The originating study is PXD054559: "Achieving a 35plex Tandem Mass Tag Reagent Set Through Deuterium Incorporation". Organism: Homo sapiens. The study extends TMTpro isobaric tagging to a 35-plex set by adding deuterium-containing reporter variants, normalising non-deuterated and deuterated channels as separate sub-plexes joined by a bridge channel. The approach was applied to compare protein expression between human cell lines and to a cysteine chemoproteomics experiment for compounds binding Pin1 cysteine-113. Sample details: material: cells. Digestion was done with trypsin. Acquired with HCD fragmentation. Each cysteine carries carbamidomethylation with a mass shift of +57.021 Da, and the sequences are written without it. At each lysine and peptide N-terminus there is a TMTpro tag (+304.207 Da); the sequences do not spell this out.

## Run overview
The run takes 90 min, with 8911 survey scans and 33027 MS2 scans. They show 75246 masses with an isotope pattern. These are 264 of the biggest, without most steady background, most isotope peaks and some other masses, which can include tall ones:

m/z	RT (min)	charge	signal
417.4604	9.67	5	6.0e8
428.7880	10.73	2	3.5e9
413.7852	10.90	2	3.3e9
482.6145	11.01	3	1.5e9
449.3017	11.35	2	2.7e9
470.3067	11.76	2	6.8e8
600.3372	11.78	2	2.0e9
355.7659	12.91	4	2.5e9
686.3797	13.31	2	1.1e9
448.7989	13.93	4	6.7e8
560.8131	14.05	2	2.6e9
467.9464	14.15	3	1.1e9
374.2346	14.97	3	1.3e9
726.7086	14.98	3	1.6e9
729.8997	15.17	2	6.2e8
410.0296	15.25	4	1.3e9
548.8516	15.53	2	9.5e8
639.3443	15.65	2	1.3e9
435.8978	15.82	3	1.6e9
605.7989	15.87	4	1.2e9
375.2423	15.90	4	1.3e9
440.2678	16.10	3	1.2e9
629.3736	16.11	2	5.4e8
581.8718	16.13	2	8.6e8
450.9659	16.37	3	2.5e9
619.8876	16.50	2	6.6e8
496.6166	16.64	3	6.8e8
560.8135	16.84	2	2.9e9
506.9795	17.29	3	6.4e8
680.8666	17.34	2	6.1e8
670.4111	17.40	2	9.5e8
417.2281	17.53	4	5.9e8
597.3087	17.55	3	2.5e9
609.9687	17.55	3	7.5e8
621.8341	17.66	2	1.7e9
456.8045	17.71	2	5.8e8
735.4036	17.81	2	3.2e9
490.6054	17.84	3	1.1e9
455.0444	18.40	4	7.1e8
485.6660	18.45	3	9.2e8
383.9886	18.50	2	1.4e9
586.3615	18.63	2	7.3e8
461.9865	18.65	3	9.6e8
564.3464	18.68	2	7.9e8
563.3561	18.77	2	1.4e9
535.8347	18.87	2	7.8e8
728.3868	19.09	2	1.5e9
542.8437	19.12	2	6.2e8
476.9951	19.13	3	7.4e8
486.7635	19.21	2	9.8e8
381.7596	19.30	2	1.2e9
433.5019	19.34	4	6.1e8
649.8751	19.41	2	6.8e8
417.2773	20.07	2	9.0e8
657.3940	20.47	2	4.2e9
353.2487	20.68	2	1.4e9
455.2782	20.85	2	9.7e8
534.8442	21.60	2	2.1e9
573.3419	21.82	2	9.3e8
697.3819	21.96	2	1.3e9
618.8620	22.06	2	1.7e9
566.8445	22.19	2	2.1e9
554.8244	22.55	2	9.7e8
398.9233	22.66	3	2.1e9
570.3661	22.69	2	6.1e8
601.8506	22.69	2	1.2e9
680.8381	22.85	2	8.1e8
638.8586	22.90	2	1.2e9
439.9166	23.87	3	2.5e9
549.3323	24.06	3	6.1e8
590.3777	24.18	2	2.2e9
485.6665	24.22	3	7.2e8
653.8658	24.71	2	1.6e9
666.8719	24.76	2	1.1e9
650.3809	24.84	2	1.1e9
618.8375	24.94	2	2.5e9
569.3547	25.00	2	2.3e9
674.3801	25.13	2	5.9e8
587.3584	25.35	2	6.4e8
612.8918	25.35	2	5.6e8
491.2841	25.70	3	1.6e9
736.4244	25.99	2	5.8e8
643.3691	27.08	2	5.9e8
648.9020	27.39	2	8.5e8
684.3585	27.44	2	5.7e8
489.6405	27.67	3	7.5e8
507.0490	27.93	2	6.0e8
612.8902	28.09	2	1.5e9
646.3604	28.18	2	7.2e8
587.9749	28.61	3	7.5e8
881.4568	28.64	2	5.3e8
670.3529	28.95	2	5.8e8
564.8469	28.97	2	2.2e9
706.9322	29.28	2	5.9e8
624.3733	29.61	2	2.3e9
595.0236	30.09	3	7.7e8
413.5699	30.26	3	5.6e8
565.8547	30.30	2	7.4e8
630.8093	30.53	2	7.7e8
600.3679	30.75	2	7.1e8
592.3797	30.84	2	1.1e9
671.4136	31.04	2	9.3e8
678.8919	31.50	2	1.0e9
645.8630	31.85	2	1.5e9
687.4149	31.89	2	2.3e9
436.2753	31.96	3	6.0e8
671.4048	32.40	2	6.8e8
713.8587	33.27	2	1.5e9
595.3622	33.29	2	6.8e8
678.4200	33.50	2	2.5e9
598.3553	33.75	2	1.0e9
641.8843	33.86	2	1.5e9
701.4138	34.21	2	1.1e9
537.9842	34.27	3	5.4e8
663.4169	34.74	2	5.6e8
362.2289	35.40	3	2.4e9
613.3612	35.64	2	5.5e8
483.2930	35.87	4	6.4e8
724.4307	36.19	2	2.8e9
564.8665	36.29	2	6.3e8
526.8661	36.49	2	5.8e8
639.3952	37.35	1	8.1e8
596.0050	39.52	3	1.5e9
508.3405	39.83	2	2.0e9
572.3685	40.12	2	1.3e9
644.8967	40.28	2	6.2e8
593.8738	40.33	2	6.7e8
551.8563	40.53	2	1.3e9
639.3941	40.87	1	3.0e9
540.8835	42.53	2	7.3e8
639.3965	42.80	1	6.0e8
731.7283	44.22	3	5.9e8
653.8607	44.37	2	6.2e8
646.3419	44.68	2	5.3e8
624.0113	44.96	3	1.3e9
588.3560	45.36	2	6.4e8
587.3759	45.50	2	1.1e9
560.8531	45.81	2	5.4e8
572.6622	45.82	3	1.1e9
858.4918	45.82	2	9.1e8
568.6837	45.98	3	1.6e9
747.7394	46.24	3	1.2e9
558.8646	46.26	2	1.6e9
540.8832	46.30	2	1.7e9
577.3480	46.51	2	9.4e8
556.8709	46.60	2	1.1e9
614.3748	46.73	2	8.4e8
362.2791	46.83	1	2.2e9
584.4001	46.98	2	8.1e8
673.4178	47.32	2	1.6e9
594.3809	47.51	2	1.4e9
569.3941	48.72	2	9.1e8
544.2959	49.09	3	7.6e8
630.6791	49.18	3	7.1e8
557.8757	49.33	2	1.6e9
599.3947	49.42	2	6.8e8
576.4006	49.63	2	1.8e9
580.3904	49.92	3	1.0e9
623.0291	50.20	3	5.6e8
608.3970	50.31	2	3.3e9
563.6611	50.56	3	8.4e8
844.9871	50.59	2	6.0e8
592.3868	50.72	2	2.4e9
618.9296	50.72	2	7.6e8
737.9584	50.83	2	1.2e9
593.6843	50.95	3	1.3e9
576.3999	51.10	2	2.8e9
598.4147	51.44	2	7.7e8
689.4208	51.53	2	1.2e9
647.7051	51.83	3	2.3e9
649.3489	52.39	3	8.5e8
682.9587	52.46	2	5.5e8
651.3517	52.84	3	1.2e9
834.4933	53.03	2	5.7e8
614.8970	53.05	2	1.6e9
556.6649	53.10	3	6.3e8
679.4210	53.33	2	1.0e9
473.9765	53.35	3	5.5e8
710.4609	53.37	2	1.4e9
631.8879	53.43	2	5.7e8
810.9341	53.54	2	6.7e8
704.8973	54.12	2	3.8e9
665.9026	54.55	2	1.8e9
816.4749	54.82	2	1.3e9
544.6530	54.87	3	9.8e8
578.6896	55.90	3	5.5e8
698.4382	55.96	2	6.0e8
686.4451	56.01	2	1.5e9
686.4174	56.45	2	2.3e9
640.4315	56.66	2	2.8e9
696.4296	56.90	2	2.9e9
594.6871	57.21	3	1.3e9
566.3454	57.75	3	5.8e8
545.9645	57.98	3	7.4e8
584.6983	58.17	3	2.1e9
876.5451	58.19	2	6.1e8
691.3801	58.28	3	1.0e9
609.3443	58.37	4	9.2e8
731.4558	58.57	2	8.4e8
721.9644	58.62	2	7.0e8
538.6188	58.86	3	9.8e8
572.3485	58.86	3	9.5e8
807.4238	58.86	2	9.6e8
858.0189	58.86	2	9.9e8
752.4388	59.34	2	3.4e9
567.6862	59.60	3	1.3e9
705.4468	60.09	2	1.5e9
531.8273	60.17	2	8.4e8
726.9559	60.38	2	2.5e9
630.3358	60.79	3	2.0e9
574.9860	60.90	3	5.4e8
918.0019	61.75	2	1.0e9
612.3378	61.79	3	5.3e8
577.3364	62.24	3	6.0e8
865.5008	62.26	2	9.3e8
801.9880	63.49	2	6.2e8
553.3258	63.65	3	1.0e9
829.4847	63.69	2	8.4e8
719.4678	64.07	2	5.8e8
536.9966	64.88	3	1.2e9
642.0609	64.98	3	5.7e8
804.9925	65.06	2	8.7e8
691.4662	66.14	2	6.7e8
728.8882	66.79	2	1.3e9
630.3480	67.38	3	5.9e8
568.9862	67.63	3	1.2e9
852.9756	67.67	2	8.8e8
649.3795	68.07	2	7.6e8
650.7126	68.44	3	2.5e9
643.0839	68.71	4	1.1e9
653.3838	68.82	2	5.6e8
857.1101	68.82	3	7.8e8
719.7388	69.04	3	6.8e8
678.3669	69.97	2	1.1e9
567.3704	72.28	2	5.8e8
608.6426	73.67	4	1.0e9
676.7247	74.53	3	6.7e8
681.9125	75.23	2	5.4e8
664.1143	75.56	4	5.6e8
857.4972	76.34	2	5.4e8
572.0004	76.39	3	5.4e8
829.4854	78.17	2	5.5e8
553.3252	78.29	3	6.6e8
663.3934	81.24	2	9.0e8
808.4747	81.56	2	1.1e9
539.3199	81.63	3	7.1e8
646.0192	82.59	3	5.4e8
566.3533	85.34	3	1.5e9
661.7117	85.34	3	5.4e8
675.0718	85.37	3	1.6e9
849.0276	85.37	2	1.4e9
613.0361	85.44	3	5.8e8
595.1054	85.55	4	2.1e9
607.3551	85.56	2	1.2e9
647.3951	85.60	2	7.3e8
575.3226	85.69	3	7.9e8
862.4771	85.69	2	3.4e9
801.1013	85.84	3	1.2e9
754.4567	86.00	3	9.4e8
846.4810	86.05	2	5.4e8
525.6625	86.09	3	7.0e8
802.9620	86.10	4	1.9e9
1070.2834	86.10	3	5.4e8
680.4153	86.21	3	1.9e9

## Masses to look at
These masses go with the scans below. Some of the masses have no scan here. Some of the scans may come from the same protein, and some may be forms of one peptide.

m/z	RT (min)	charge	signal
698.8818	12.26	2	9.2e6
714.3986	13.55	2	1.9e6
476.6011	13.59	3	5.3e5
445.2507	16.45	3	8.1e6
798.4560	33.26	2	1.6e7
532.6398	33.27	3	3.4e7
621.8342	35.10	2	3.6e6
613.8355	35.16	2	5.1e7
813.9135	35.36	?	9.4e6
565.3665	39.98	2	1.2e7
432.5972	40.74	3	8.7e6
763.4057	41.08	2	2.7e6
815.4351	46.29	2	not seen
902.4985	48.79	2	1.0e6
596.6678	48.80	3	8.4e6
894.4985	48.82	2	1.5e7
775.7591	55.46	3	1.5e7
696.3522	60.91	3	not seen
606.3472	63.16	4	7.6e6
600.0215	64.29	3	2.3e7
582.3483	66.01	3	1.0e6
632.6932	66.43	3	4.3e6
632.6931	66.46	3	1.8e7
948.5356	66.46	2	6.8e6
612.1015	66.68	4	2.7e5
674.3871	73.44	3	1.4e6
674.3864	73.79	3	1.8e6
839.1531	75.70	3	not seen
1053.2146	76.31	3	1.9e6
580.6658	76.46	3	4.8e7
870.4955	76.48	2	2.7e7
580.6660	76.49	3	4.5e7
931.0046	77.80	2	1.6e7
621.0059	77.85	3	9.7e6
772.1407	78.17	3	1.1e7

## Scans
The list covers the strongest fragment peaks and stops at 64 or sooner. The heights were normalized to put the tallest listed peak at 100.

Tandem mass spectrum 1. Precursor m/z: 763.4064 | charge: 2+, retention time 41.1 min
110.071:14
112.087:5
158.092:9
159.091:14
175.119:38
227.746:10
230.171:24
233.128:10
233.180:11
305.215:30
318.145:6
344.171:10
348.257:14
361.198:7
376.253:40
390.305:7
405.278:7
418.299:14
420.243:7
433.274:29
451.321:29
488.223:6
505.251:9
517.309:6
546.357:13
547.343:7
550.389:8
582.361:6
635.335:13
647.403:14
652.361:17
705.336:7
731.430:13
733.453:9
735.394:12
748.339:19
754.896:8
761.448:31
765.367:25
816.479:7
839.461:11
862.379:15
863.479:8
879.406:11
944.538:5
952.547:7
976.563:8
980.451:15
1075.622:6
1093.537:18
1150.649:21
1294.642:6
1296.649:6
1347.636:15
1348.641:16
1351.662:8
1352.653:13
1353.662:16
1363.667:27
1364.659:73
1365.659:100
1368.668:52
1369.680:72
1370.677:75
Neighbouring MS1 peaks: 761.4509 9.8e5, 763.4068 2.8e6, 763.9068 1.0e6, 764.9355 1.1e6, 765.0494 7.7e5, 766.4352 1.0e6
Ion assignments:
175.119: y1
361.198: y2
505.251: y4
765.367: y6
879.406: y7
980.451: y8
1093.537: y9
433.274: b1
546.357: b2
647.403: b3
761.448: b4
158.092: y1-NH3
344.171: y2-NH3
488.223: y4-NH3
748.339: y6-NH3
862.379: y7-NH3
405.278: a1
733.453: a4
754.896: prec-NH3^2
318.145: int(PYG)
112.087: Imm-R-NH3
159.091: Imm-W
305.215: cleaved tag
Hits:
  QLTNPYGSWR (0.99)
From: Large ribosomal subunit protein mL45 (MRPL45, Q9BRJ2)

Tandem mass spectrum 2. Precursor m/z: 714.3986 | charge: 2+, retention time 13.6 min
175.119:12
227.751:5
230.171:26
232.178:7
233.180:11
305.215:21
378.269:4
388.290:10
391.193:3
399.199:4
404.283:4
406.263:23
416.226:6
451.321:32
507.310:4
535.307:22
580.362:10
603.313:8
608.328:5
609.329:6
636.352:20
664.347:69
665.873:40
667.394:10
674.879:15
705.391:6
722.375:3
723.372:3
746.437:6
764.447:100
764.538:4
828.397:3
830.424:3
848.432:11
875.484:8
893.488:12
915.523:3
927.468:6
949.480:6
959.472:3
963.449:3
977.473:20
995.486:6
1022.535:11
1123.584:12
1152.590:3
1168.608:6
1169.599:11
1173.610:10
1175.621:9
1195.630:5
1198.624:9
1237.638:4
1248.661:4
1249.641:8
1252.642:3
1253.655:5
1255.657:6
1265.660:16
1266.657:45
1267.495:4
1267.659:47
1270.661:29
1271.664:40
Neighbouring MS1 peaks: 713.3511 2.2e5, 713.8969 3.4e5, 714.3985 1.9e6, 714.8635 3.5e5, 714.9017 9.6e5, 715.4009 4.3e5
Ion assignments:
451.321: y1
580.362: y2
667.394: y3
764.447: y4
893.488: y5
1022.535: y6
406.263: b1
535.307: b2
664.347: b3
848.432: b5
977.473: b6
746.437: y4-H2O
875.484: y5-H2O
830.424: b5-H2O
959.472: b6-H2O
378.269: a1
507.310: a2
636.352: a3
949.480: a6
705.391: prec-H2O^2
305.215: cleaved tag
Hits:
  TEEPSEK (0.99)
From: Unconventional myosin-Va (MYO5A, Q9Y4I1)

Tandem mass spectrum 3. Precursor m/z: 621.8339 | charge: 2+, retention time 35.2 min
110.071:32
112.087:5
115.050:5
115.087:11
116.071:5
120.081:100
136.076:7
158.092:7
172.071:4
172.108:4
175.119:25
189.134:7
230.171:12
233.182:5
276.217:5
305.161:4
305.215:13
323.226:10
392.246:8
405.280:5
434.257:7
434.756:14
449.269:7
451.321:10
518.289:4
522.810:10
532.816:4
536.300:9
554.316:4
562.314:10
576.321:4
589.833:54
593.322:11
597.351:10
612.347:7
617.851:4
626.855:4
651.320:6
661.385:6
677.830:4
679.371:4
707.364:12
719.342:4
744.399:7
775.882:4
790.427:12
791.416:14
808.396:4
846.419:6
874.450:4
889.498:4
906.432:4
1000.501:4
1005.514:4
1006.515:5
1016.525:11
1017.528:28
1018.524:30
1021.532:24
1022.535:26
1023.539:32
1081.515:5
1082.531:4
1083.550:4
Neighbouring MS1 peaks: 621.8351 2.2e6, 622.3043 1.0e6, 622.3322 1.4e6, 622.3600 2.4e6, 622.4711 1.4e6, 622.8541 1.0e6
Ion assignments:
175.119: y1
791.416: y7
808.396: b5
158.092: y1-NH3
305.161: y2-NH3
744.399: b5-CH4SO
589.833: prec-CH4SO^2
112.087: Imm-R-NH3
120.081: Imm-F
305.215: cleaved tag
Hits:
  M[Oxidation]GGNQLFR (0.90)
From: N-acetylgalactosaminyltransferase 7 (GALNT7, Q86SF2)

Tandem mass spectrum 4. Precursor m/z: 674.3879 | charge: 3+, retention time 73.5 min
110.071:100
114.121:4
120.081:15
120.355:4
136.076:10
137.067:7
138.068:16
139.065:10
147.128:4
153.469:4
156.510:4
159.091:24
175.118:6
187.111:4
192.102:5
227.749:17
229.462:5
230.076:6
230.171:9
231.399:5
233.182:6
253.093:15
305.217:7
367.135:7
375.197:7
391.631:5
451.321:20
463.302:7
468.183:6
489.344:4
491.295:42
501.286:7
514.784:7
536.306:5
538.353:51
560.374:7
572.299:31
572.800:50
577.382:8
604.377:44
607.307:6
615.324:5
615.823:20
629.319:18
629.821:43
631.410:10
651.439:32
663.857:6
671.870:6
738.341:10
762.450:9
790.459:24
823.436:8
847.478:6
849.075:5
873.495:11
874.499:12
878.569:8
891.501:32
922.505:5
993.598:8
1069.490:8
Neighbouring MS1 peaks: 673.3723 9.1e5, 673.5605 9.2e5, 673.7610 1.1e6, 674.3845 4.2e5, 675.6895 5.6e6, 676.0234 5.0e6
Ion assignments:
451.321: y1
538.353: y2
651.439: y3
878.569: y5
993.598: y6
491.295: b1
604.377: b2
790.459: b3
891.501: b4
514.784: b5^2
572.299: b6^2
629.319: b7^2
873.495: b4-H2O
463.302: a1
762.450: a3
230.076: int(DN)
253.093: int(HD)
367.135: int(HDN)
468.183: int(THDN)
110.071: Imm-H
159.091: Imm-W
305.217: cleaved tag
Hits:
  WIWTHDNIISK (0.99)
From: Little elongation complex subunit 1 (ICE1, Q9Y2F5)

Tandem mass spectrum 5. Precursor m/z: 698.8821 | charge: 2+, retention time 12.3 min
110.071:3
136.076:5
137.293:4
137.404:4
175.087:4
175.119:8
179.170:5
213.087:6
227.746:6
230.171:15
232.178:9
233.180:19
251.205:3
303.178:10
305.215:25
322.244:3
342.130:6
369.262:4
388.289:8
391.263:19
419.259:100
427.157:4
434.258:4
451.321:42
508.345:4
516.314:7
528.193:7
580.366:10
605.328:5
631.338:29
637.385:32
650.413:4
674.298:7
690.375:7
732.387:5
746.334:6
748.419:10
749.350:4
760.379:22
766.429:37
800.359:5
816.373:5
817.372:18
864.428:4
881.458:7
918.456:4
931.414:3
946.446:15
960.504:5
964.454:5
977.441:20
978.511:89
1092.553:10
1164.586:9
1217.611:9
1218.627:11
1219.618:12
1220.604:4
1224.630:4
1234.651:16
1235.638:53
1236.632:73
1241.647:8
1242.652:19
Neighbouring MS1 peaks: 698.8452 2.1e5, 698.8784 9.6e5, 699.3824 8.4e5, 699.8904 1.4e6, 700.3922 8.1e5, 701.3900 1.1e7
Ion assignments:
451.321: y1
580.366: y2
637.385: y3
766.429: y4
881.458: y5
978.511: y6
419.259: b1
516.314: b2
631.338: b3
760.379: b4
946.446: b6
748.419: y4-H2O
864.428: y5-NH3
960.504: y6-H2O
391.263: a1
732.387: a4
918.456: a6
690.375: prec-NH3^2
213.087: int(PD)
342.130: int(PDE)
528.193: int(PDEGE)
305.215: cleaved tag
Hits:
  NPDEGEK (0.60)
  NPN[Deamidated]EGEK (0.25)
The evidence is split between these peptides.

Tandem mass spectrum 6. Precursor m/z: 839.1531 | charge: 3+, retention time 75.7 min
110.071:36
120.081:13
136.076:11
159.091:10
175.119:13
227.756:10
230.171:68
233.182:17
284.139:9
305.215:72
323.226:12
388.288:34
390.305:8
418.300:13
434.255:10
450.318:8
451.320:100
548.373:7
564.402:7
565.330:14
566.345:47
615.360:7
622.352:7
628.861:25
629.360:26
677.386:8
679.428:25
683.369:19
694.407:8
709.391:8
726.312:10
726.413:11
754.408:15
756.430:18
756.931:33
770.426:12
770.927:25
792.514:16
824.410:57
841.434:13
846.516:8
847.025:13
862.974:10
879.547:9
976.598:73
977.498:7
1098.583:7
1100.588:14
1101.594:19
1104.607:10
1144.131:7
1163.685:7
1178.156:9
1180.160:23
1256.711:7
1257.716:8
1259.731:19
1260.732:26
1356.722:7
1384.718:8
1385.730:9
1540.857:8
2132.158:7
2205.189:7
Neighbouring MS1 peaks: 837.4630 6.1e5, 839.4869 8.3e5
Ion assignments:
451.320: y1
566.345: y2
679.428: y3
792.514: y4
879.547: y5
976.598: y6
1259.731: y8
846.516: y9^2
565.330: b2
622.352: b3
824.410: b5
1256.711: b6
628.861: b6^2
677.386: b7^2
770.426: b8^2
136.076: Imm-Y
159.091: Imm-W
305.215: cleaved tag
629.360: b6^2 isotope
847.025: y9^2 isotope
1257.716: b6 isotope
1260.732: y8 isotope
Hits:
  PYGSDKPWPSLLDK (0.99)
From: NF-kappa-B-activating protein (NKAP, Q8N5F7)

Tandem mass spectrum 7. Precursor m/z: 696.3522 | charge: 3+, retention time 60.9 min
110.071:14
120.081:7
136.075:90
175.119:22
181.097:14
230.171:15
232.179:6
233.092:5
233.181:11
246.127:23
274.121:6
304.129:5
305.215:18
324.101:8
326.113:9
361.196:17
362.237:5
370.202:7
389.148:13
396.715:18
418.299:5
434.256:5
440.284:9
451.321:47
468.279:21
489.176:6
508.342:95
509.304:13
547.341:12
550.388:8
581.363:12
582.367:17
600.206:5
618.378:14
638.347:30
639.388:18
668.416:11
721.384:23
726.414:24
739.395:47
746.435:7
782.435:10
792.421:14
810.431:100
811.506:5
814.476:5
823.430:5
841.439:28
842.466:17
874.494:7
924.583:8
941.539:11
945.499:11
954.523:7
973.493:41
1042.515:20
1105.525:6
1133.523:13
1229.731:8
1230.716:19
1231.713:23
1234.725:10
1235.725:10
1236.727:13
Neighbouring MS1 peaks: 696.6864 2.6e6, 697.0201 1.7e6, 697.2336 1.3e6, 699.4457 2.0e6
Ion assignments:
451.321: y1
508.342: y2
639.388: y3
726.414: y4
841.439: y5
954.523: y6
362.237: b1
509.304: b2
638.347: b3
739.395: b4
810.431: b5
973.493: b6
1133.523: b7
823.430: y5-H2O
721.384: b4-H2O
792.421: b5-H2O
782.435: a5
945.499: a6
1105.525: a7
246.127: int(CI-CO)
274.121: int(CI)
324.101: int(YC)
389.148: int(CID)
120.081: Imm-F
136.075: Imm-Y
305.215: cleaved tag
Hits:
  GFETAYCIDSMGK (0.99)
From: N-acetylgalactosaminyltransferase 7 (GALNT7, Q86SF2)

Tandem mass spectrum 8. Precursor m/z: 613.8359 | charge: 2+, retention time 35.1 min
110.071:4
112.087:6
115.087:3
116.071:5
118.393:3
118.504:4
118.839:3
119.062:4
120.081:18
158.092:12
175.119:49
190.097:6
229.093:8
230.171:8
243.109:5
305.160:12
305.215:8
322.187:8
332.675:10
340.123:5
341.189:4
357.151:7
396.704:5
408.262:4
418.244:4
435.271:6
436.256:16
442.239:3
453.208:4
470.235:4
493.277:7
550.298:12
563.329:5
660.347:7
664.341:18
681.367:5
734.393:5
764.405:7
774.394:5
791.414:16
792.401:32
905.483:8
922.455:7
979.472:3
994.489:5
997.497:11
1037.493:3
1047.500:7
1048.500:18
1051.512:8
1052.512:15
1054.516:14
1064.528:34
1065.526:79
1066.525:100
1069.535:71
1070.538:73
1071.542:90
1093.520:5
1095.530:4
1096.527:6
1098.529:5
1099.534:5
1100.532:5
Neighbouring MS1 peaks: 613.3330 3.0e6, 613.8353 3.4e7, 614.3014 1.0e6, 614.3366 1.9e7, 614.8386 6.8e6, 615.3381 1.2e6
Relative to scan 3, this peptide measures about 16.00 Da lighter. Recurring here: scan 3's y1 and y7. Moved by the same mass: that scan's b5 to 792.401.
Ion assignments:
175.119: y1
322.187: y2
435.271: y3
563.329: y4
734.393: y6
791.414: y7
436.256: b1
493.277: b2
550.298: b3
664.341: b4
792.401: b5
905.483: b6
158.092: y1-NH3
305.160: y2-NH3
418.244: y3-NH3
660.347: y5-NH3
774.394: b5-H2O
408.262: a1
764.405: a5
229.093: int(GGN)
357.151: int(GGNQ)
112.087: Imm-R-NH3
120.081: Imm-F
305.215: cleaved tag
Hits:
  MGGNQLFR (0.99)
From: N-acetylgalactosaminyltransferase 7 (GALNT7, Q86SF2)

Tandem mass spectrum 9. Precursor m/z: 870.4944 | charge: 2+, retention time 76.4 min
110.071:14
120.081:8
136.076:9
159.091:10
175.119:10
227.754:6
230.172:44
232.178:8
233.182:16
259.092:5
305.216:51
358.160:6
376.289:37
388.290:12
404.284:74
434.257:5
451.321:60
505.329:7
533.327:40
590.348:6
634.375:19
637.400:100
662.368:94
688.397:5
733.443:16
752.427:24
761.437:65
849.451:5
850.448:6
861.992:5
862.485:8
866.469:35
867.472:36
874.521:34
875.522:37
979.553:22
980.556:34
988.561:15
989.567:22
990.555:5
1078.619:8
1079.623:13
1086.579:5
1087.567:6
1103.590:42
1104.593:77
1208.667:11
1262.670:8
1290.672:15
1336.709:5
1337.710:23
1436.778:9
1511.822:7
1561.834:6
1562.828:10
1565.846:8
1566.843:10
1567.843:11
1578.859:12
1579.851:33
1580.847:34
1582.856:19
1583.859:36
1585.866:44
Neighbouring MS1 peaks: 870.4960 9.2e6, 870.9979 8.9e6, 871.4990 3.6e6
Ion assignments:
451.321: y1
637.400: y2
752.427: y3
866.469: y4
979.553: y5
1078.619: y6
1336.709: y8
404.284: b1
533.327: b2
662.368: b3
761.437: b4
874.521: b5
988.561: b6
1103.590: b7
849.451: y4-NH3
376.289: a1
505.329: a2
634.375: a3
733.443: a4
259.092: int(EE)
358.160: int(EEV)
159.091: Imm-W
305.216: cleaved tag
867.472: y4 isotope
875.522: b5 isotope
Hits:
  VEEVLNDWK (0.99)
From: Rab3 GTPase-activating protein catalytic subunit (RAB3GAP1, Q15042)

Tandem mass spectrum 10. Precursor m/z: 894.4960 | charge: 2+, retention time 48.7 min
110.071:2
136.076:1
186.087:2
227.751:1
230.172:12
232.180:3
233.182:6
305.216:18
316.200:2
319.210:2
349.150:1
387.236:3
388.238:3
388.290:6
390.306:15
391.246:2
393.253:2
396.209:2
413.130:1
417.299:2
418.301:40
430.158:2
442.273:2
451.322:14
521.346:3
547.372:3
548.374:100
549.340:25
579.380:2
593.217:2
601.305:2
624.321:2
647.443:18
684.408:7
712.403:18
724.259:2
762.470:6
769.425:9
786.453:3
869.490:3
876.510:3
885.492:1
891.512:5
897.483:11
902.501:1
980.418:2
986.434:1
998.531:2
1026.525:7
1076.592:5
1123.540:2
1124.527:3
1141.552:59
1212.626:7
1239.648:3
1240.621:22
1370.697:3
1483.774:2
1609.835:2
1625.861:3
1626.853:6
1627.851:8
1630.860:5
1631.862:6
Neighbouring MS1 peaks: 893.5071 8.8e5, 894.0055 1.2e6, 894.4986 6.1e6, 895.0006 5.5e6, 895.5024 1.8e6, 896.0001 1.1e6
Ion assignments:
451.322: y1
548.374: y2
647.443: y3
762.470: y4
891.512: y5
1076.592: y7
1239.648: y8
1370.697: y9
418.301: b1
549.340: b2
712.403: b3
769.425: b4
897.483: b5
1026.525: b6
1141.552: b7
1240.621: b8
1123.540: b7-H2O
1124.527: b7-NH3
390.306: a1
521.346: a2
684.408: a3
869.490: a5
998.531: a6
1212.626: a8
885.492: prec-H2O^2
186.087: int(GQ)
349.150: int(YGQ)
430.158: int(GQED)
136.076: Imm-Y
305.216: cleaved tag
Hits:
  LMYGQEDVPK (0.99)
From: Large ribosomal subunit protein mL45 (MRPL45, Q9BRJ2)

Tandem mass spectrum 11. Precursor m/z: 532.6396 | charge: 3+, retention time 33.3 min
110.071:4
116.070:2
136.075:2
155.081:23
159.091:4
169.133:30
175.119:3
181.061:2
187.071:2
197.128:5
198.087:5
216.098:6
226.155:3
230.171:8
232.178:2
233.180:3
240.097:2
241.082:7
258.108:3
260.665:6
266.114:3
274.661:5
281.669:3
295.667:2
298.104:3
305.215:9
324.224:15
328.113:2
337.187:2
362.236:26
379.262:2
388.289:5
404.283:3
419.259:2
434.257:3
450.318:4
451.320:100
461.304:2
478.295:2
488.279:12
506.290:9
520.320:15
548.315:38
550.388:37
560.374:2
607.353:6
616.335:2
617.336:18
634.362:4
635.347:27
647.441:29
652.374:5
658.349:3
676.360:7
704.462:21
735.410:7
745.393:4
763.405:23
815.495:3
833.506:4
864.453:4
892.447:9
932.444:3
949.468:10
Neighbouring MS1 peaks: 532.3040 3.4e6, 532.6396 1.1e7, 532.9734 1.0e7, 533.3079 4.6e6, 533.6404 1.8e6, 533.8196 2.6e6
Ion assignments:
451.320: y1
550.388: y2
647.441: y3
324.224: y3^2
704.462: y4
833.506: y5
362.236: b1
548.315: b2
635.347: b3
763.405: b4
892.447: b5
949.468: b6
815.495: y5-H2O
617.336: b3-H2O
745.393: b4-H2O
932.444: b6-NH3
520.320: a2
607.353: a3
735.410: a4
864.453: a5
155.081: int(GP)
169.133: int(PV-CO)
187.071: int(EG)
197.128: int(PV)
198.087: int(SQ-H2O)
216.098: int(SQ)
240.097: int(QE-H2O)
258.108: int(QE)
159.091: Imm-W
305.215: cleaved tag
Hits:
  GWSQEGPVK (0.99)
From: 182 kDa tankyrase-1-binding protein (TNKS1BP1, Q9C0C2)

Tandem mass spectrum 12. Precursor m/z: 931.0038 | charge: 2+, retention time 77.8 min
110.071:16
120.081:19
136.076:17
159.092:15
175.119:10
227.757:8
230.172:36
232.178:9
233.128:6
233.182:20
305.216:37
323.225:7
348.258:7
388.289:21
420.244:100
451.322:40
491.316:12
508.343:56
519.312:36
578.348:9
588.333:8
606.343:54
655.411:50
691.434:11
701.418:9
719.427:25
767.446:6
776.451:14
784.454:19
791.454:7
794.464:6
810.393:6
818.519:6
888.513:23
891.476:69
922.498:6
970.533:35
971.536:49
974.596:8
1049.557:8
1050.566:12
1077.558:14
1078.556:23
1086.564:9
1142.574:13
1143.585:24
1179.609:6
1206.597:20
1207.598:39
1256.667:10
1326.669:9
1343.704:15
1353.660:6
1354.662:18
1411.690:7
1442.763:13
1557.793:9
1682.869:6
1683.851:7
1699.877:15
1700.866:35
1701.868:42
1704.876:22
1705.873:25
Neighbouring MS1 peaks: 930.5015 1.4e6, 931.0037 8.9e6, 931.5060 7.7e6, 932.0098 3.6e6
Ion assignments:
451.322: y1
508.343: y2
655.411: y3
784.454: y4
970.533: y5
1142.574: y7
420.244: b1
519.312: b2
606.343: b3
719.427: b4
776.451: b5
891.476: b6
1077.558: b7
1206.597: b8
1353.660: b9
588.333: b3-H2O
701.418: b4-H2O
491.316: a2
578.348: a3
691.434: a4
1049.557: a7
922.498: prec-NH3^2
120.081: Imm-F
159.092: Imm-W
305.216: cleaved tag
Hits:
  DVSLGDWEFGK (0.99)
From: 182 kDa tankyrase-1-binding protein (TNKS1BP1, Q9C0C2)

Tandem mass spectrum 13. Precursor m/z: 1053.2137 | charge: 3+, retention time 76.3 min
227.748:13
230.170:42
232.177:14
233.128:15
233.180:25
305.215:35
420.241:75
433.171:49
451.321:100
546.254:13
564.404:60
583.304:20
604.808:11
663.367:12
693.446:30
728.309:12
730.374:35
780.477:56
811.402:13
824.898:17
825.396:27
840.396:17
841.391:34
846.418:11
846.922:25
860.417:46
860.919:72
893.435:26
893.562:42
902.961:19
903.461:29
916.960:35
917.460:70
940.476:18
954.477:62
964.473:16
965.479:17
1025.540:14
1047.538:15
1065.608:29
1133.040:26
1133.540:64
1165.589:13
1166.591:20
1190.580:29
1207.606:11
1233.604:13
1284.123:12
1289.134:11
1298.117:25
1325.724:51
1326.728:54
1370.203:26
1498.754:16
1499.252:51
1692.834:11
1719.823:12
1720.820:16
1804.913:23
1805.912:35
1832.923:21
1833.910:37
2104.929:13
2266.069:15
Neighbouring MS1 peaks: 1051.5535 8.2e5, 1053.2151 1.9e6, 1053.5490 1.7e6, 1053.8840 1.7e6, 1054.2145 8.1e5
Ion assignments:
451.321: y1
564.404: y2
693.446: y3
780.477: y4
893.562: y5
1065.608: y7
1325.724: y9
663.367: y9^2
420.241: b1
583.304: b2
730.374: b3
893.435: b4
964.473: b5
1207.606: b7
824.898: b11^2
1719.823: b12
860.417: b12^2
1832.923: b13
916.960: b13^2
965.479: b14^2
1133.040: b17^2
1190.580: b7-NH3
1804.913: a13
1047.538: prec-NH3^3
433.171: int(PYGD)
546.254: int(PYGDI)
305.215: cleaved tag
825.396: b11^2 isotope
860.919: b12^2 isotope
917.460: b13^2 isotope
1133.540: b17^2 isotope
1326.728: y9 isotope
1720.820: b12 isotope
1805.912: a13 isotope
Hits:
  DYFYASRPESQALPYGDISELK (0.99)
From: N-acetylgalactosaminyltransferase 7 (GALNT7, Q86SF2)

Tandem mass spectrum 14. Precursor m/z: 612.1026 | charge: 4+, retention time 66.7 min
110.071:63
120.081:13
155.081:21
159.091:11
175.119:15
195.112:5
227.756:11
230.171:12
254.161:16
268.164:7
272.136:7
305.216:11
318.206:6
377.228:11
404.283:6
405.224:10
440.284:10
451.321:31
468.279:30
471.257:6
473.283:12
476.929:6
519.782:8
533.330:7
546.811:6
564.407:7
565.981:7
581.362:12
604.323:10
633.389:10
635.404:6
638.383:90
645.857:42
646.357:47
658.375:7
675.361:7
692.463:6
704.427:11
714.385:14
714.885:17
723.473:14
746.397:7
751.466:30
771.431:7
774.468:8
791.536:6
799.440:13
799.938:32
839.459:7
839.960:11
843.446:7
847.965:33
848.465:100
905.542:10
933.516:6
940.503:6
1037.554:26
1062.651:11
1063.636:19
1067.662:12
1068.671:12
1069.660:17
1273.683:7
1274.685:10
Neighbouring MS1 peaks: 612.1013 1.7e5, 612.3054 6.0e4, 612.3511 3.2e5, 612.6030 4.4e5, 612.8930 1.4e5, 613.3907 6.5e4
Ion assignments:
175.119: y1
473.283: y4
604.323: y5
675.361: y6
746.397: y7
843.446: y8
940.503: y9
1037.554: y10
645.857: y12^2
714.385: y13^2
799.440: y15^2
847.965: y16^2
468.279: b1
581.362: b2
638.383: b3
751.466: b4
905.542: b6
658.375: b16^3
272.136: y2-NH3
1273.683: y12-NH3
839.459: y16-NH3^2
440.284: a1
723.473: a4
155.081: int(PG)
195.112: int(PP)
254.161: int(PR)
268.164: int(GLP)
405.224: int(PGLH)
110.071: Imm-H
305.216: cleaved tag
646.357: y12^2 isotope
714.885: y13^2 isotope
839.960: y16-NH3^2 isotope
1274.685: y12-NH3 isotope
Hits:
  YLGLPGLHPRPPPAAMALNR (0.99)
From: APC membrane recruitment protein 1 (AMER1, Q5JTC6)

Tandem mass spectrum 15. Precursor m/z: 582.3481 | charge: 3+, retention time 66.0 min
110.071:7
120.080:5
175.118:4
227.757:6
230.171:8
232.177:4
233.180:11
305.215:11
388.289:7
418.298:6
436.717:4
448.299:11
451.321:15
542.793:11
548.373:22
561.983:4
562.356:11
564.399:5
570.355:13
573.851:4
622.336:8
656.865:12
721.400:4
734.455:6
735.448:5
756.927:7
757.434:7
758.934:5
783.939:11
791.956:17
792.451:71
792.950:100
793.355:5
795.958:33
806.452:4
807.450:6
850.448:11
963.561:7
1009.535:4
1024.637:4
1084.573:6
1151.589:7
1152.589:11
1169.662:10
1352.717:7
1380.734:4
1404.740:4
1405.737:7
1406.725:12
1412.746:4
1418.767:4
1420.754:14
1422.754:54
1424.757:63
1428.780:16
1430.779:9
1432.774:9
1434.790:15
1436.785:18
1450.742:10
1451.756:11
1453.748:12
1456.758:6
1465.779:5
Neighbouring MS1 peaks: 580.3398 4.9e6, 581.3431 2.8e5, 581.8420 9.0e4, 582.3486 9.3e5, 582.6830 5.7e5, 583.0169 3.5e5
Ion assignments: -
Hits: unidentified

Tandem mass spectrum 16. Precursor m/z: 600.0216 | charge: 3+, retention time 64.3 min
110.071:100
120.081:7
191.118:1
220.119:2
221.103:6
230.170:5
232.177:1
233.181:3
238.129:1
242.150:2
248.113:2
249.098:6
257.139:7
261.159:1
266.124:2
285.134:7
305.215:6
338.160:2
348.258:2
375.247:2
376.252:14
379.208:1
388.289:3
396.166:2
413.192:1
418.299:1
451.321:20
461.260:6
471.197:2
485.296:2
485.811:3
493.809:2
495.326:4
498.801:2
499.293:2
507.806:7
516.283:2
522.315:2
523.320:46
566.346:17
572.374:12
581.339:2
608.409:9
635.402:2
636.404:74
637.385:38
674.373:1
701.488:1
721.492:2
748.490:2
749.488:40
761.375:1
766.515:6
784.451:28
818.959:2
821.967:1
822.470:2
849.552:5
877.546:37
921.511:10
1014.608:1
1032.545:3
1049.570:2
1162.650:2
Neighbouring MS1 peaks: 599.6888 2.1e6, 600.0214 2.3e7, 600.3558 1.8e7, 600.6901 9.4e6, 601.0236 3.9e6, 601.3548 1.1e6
Ion assignments:
451.321: y1
566.346: y2
637.385: y3
784.451: y4
921.511: y5
461.260: y5^2
1049.570: y6
1162.650: y7
376.252: b1
523.320: b2
636.404: b3
749.488: b4
877.546: b5
1014.608: b6
507.806: b6^2
581.339: b7^2
674.373: b9^2
1032.545: y6-NH3
516.283: y6-H2O^2
498.801: b6-H2O^2
499.293: b6-NH3^2
348.258: a1
495.326: a2
608.409: a3
721.492: a4
849.552: a5
238.129: int(QH-CO)
242.150: int(IQ)
257.139: int(HF-CO)
261.159: int(FI)
266.124: int(QH)
285.134: int(HF)
379.208: int(IQH)
413.192: int(QHF)
471.197: int(HFAD)
110.071: Imm-H
120.081: Imm-F
305.215: cleaved tag
Hits:
  AFIIQHFADK (0.99)
From: Unconventional myosin-Va (MYO5A, Q9Y4I1)

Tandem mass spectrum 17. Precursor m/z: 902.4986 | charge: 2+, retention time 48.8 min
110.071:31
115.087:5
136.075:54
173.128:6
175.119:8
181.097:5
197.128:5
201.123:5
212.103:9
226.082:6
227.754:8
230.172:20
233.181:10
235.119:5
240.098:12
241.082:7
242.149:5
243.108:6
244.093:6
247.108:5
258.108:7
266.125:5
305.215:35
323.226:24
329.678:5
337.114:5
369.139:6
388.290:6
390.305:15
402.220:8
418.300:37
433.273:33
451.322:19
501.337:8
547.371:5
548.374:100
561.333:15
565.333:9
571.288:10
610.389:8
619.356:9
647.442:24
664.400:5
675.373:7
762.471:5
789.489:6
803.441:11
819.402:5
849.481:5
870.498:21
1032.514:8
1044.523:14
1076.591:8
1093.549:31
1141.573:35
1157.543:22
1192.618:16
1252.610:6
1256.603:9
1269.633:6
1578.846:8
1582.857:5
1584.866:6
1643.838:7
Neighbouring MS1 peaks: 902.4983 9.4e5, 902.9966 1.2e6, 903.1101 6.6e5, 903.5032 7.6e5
Compared with scan 10, this peptide measures about 16.01 Da heavier. Recurring here: scan 10's b1, y1, y2, y3, y4 and y7. Moved by the same mass: scan 10's b2 to 565.333, b7 to 1157.543, b8 to 1256.603.
Ion assignments:
451.322: y1
548.374: y2
647.442: y3
762.471: y4
1076.591: y7
418.300: b1
565.333: b2
1157.543: b7
1256.603: b8
501.337: b2-CH4SO
664.400: b3-CH4SO
849.481: b5-CH4SO
1093.549: b7-CH4SO
1192.618: b8-CH4SO
390.305: a1
870.498: prec-CH4SO^2
136.075: Imm-Y
305.215: cleaved tag
Hits:
  LM[Oxidation]YGQEDVPK (0.99)
From: Large ribosomal subunit protein mL45 (MRPL45, Q9BRJ2)

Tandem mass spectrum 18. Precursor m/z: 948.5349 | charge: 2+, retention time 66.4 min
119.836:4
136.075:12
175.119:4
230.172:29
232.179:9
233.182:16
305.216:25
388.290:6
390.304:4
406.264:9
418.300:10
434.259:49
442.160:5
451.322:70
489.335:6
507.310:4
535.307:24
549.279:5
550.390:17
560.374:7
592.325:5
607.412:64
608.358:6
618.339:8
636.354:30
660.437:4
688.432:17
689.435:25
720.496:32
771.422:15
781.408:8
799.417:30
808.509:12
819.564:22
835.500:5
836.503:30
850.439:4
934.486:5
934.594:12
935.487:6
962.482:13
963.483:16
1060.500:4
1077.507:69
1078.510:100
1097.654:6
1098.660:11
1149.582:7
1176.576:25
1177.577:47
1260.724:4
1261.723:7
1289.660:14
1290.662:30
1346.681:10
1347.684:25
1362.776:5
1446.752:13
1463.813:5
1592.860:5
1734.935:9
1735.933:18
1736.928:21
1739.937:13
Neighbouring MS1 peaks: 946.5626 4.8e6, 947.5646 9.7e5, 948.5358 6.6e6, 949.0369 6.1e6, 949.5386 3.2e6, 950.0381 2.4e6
Ion assignments:
451.322: y1
550.390: y2
607.412: y3
720.496: y4
819.564: y5
934.594: y6
1097.654: y7
1260.724: y8
434.259: b1
535.307: b2
636.354: b3
799.417: b4
962.482: b5
1077.507: b6
1176.576: b7
1289.660: b8
1346.681: b9
618.339: b3-H2O
781.408: b4-H2O
406.264: a1
507.310: a2
608.358: a3
771.422: a4
934.486: a5
442.160: int(YYD)
136.075: Imm-Y
305.216: cleaved tag
935.487: a5 isotope
Hits:
  ETTYYDVLGVK (0.99)
From: DnaJ homolog subfamily A member 1 (DNAJA1, P31689)

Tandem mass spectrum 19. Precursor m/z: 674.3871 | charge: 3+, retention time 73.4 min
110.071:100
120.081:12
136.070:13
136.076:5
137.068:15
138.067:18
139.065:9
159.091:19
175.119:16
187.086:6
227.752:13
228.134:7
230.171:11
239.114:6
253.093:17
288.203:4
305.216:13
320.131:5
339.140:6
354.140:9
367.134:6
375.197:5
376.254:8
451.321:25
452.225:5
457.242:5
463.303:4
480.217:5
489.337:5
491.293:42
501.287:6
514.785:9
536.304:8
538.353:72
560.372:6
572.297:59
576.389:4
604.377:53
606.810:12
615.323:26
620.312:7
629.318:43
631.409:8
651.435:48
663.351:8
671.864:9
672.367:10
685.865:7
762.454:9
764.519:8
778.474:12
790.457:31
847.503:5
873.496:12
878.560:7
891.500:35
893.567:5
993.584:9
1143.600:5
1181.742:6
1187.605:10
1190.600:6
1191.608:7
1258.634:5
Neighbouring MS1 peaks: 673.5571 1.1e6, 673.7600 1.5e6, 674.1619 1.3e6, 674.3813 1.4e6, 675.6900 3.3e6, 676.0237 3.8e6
The same precursor as scan 4 and at about the same time. The peaks in common include scan 4's b5^2, b6^2, b7^2, y1, y2, y3, y5 and y6.
Ion assignments:
451.321: y1
538.353: y2
651.435: y3
764.519: y4
878.560: y5
993.584: y6
491.293: b1
604.377: b2
790.457: b3
891.500: b4
514.785: b5^2
1143.600: b6
572.297: b6^2
629.318: b7^2
685.865: b8^2
873.496: b4-H2O
620.312: b7-H2O^2
463.303: a1
576.389: a2
762.454: a3
228.134: int(NI)
239.114: int(TH)
253.093: int(HD)
354.140: int(THD)
367.134: int(HDN)
480.217: int(HDNI)
110.071: Imm-H
159.091: Imm-W
305.216: cleaved tag
Hits:
  WIWTHDNIISK (0.99)
From: Little elongation complex subunit 1 (ICE1, Q9Y2F5)

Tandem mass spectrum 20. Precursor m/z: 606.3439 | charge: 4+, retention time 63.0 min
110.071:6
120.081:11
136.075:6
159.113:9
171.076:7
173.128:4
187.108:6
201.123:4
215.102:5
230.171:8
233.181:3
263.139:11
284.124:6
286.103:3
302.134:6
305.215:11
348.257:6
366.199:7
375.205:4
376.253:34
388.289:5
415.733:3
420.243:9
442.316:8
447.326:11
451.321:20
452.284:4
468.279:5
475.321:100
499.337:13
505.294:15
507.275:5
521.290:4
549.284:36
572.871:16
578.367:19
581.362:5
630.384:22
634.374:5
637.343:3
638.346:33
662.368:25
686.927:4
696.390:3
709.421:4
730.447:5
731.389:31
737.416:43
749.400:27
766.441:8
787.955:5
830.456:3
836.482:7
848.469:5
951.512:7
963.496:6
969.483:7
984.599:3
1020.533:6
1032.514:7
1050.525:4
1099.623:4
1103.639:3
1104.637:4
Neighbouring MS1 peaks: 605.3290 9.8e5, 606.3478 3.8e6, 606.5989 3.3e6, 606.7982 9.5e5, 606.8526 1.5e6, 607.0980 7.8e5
Ion assignments:
451.321: y1
442.316: y2^2
499.337: y3^2
572.871: y4^2
630.384: y5^2
686.927: y6^2
730.447: y7^2
787.955: y8^2
420.243: b1
549.284: b2
662.368: b3
749.400: b4
848.469: b5
963.496: b6
1050.525: b7
731.389: b4-H2O
830.456: b5-H2O
1032.514: b7-H2O
521.290: a2
634.374: a3
284.124: int(SVD-H2O)
302.134: int(SVD)
120.081: Imm-F
305.215: cleaved tag
Hits:
  DEISVDSLDFNKK (0.99)
From: Serine/threonine-protein phosphatase 2A 55 kDa regulatory subunit B alpha isoform (PPP2R2A, P63151) (or a close relative)

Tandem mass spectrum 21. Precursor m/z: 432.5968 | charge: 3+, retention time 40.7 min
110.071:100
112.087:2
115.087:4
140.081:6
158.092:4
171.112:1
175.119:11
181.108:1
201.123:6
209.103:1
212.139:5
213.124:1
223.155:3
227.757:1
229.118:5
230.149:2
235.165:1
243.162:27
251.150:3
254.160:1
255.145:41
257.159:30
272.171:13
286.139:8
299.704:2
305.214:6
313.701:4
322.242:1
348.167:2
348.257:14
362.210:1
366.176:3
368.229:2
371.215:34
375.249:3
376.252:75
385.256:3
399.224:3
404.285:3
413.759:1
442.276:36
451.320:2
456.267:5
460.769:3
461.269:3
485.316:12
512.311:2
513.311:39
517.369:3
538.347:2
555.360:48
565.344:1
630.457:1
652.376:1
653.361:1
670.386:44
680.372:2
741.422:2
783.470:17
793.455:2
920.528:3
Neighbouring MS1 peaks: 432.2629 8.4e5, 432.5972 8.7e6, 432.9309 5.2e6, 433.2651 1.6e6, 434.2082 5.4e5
Ion assignments:
175.119: y1
272.171: y2
385.256: y3
442.276: y4
555.360: y5
670.386: y6
783.470: y7
920.528: y8
460.769: y8^2
376.252: b1
513.311: b2
257.159: b2^2
313.701: b3^2
741.422: b4
371.215: b4^2
456.267: b6^2
158.092: y1-NH3
254.160: y2-H2O
255.145: y2-NH3
368.229: y3-NH3
652.376: y6-H2O
653.361: y6-NH3
362.210: b4-H2O^2
348.257: a1
485.316: a2
171.112: int(IG)
201.123: int(LD-CO)
223.155: int(HL-CO)
229.118: int(LD)
251.150: int(HL)
286.139: int(DIG)
366.176: int(HLD)
399.224: int(LDIG)
110.071: Imm-H
112.087: Imm-R-NH3
305.214: cleaved tag
461.269: y8^2 isotope
Hits:
  AHLDIGLPR (0.99)
From: Partitioning defective 6 homolog gamma (PARD6G, Q9BYG4)

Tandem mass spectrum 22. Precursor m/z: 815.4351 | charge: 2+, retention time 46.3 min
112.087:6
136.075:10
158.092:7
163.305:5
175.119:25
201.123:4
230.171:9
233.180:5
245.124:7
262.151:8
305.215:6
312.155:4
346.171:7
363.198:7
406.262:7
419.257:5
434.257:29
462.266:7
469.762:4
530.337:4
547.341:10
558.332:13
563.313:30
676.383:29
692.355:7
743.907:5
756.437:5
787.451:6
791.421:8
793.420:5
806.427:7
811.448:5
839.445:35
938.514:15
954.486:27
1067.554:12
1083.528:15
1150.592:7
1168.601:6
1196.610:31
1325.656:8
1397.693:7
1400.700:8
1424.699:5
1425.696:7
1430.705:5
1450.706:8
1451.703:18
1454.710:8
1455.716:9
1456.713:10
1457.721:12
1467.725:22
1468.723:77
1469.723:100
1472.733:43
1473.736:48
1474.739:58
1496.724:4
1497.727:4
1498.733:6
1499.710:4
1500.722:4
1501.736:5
Ion assignments:
175.119: y1
262.151: y2
363.198: y3
462.266: y4
563.313: y5
692.355: y6
791.421: y7
954.486: y8
1083.528: y9
1196.610: y10
434.257: b1
547.341: b2
676.383: b3
839.445: b4
938.514: b5
1067.554: b6
1168.601: b7
158.092: y1-NH3
245.124: y2-NH3
346.171: y3-NH3
1150.592: b7-H2O
406.262: a1
811.448: a4
806.427: prec-H2O^2
112.087: Imm-R-NH3
136.075: Imm-Y
305.215: cleaved tag
Hits:
  EIEYVETVTSR (0.99)
From: BAR/IMD domain-containing adapter protein 2-like 1 (BAIAP2L1, Q9UHR4)

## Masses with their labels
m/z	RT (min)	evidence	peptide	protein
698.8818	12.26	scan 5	NPDEGEK (uncertain)	-
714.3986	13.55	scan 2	TEEPSEK	MYO5A
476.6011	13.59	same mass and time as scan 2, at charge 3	TEEPSEK	MYO5A
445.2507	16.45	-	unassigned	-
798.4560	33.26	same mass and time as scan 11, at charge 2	GWSQEGPVK	TNKS1BP1
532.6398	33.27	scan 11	GWSQEGPVK	TNKS1BP1
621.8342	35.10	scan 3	M[Oxidation]GGNQLFR	GALNT7
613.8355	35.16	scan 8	MGGNQLFR	GALNT7
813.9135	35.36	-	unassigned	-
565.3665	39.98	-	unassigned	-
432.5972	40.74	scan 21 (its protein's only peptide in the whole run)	AHLDIGLPR	PARD6G (rests on one peptide)
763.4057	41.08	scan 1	QLTNPYGSWR	MRPL45
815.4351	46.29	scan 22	EIEYVETVTSR	BAIAP2L1
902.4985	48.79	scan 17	LM[Oxidation]YGQEDVPK	MRPL45
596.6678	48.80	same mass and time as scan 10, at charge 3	LMYGQEDVPK	MRPL45
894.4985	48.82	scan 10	LMYGQEDVPK	MRPL45
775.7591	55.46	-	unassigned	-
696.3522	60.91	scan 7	GFETAYCIDSMGK	GALNT7
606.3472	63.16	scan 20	DEISVDSLDFNKK	PPP2R2A (or a close relative)
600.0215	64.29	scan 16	AFIIQHFADK	MYO5A
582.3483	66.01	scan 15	unassigned	-
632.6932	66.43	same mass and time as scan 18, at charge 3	ETTYYDVLGVK	DNAJA1
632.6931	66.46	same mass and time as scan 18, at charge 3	ETTYYDVLGVK	DNAJA1
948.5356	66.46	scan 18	ETTYYDVLGVK	DNAJA1
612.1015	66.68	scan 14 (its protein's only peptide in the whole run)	YLGLPGLHPRPPPAAMALNR	AMER1 (rests on one peptide)
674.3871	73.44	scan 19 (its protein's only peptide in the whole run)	WIWTHDNIISK	ICE1 (rests on one peptide)
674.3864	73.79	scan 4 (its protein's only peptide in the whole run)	WIWTHDNIISK	ICE1 (rests on one peptide)
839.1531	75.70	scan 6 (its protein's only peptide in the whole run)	PYGSDKPWPSLLDK	NKAP (rests on one peptide)
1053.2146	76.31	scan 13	DYFYASRPESQALPYGDISELK	GALNT7
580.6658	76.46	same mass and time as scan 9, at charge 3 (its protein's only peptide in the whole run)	VEEVLNDWK	RAB3GAP1 (rests on one peptide)
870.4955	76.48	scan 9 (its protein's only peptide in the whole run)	VEEVLNDWK	RAB3GAP1 (rests on one peptide)
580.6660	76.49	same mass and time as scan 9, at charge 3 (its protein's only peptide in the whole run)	VEEVLNDWK	RAB3GAP1 (rests on one peptide)
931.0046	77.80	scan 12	DVSLGDWEFGK	TNKS1BP1
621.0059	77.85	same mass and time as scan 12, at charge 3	DVSLGDWEFGK	TNKS1BP1
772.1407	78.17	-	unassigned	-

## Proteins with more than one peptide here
- Scans 1, 10 and 17: 2 peptides of Large ribosomal subunit protein mL45 (MRPL45, Q9BRJ2). These scans cover residues 231-240 and 251-260 of its 306 residues.
- Scans 2 and 16: 2 peptides of Unconventional myosin-Va (MYO5A, Q9Y4I1). These scans cover residues 547-556 and 1140-1146 of its 1855 residues.
- Scans 3, 7, 8 and 13: 3 peptides of N-acetylgalactosaminyltransferase 7 (GALNT7, Q86SF2). These scans cover residues 478-499, 539-551 and 565-572 of its 657 residues.
- Scans 11 and 12: 2 peptides of 182 kDa tankyrase-1-binding protein (TNKS1BP1, Q9C0C2). These scans cover residues 219-227 and 880-890 of its 1729 residues.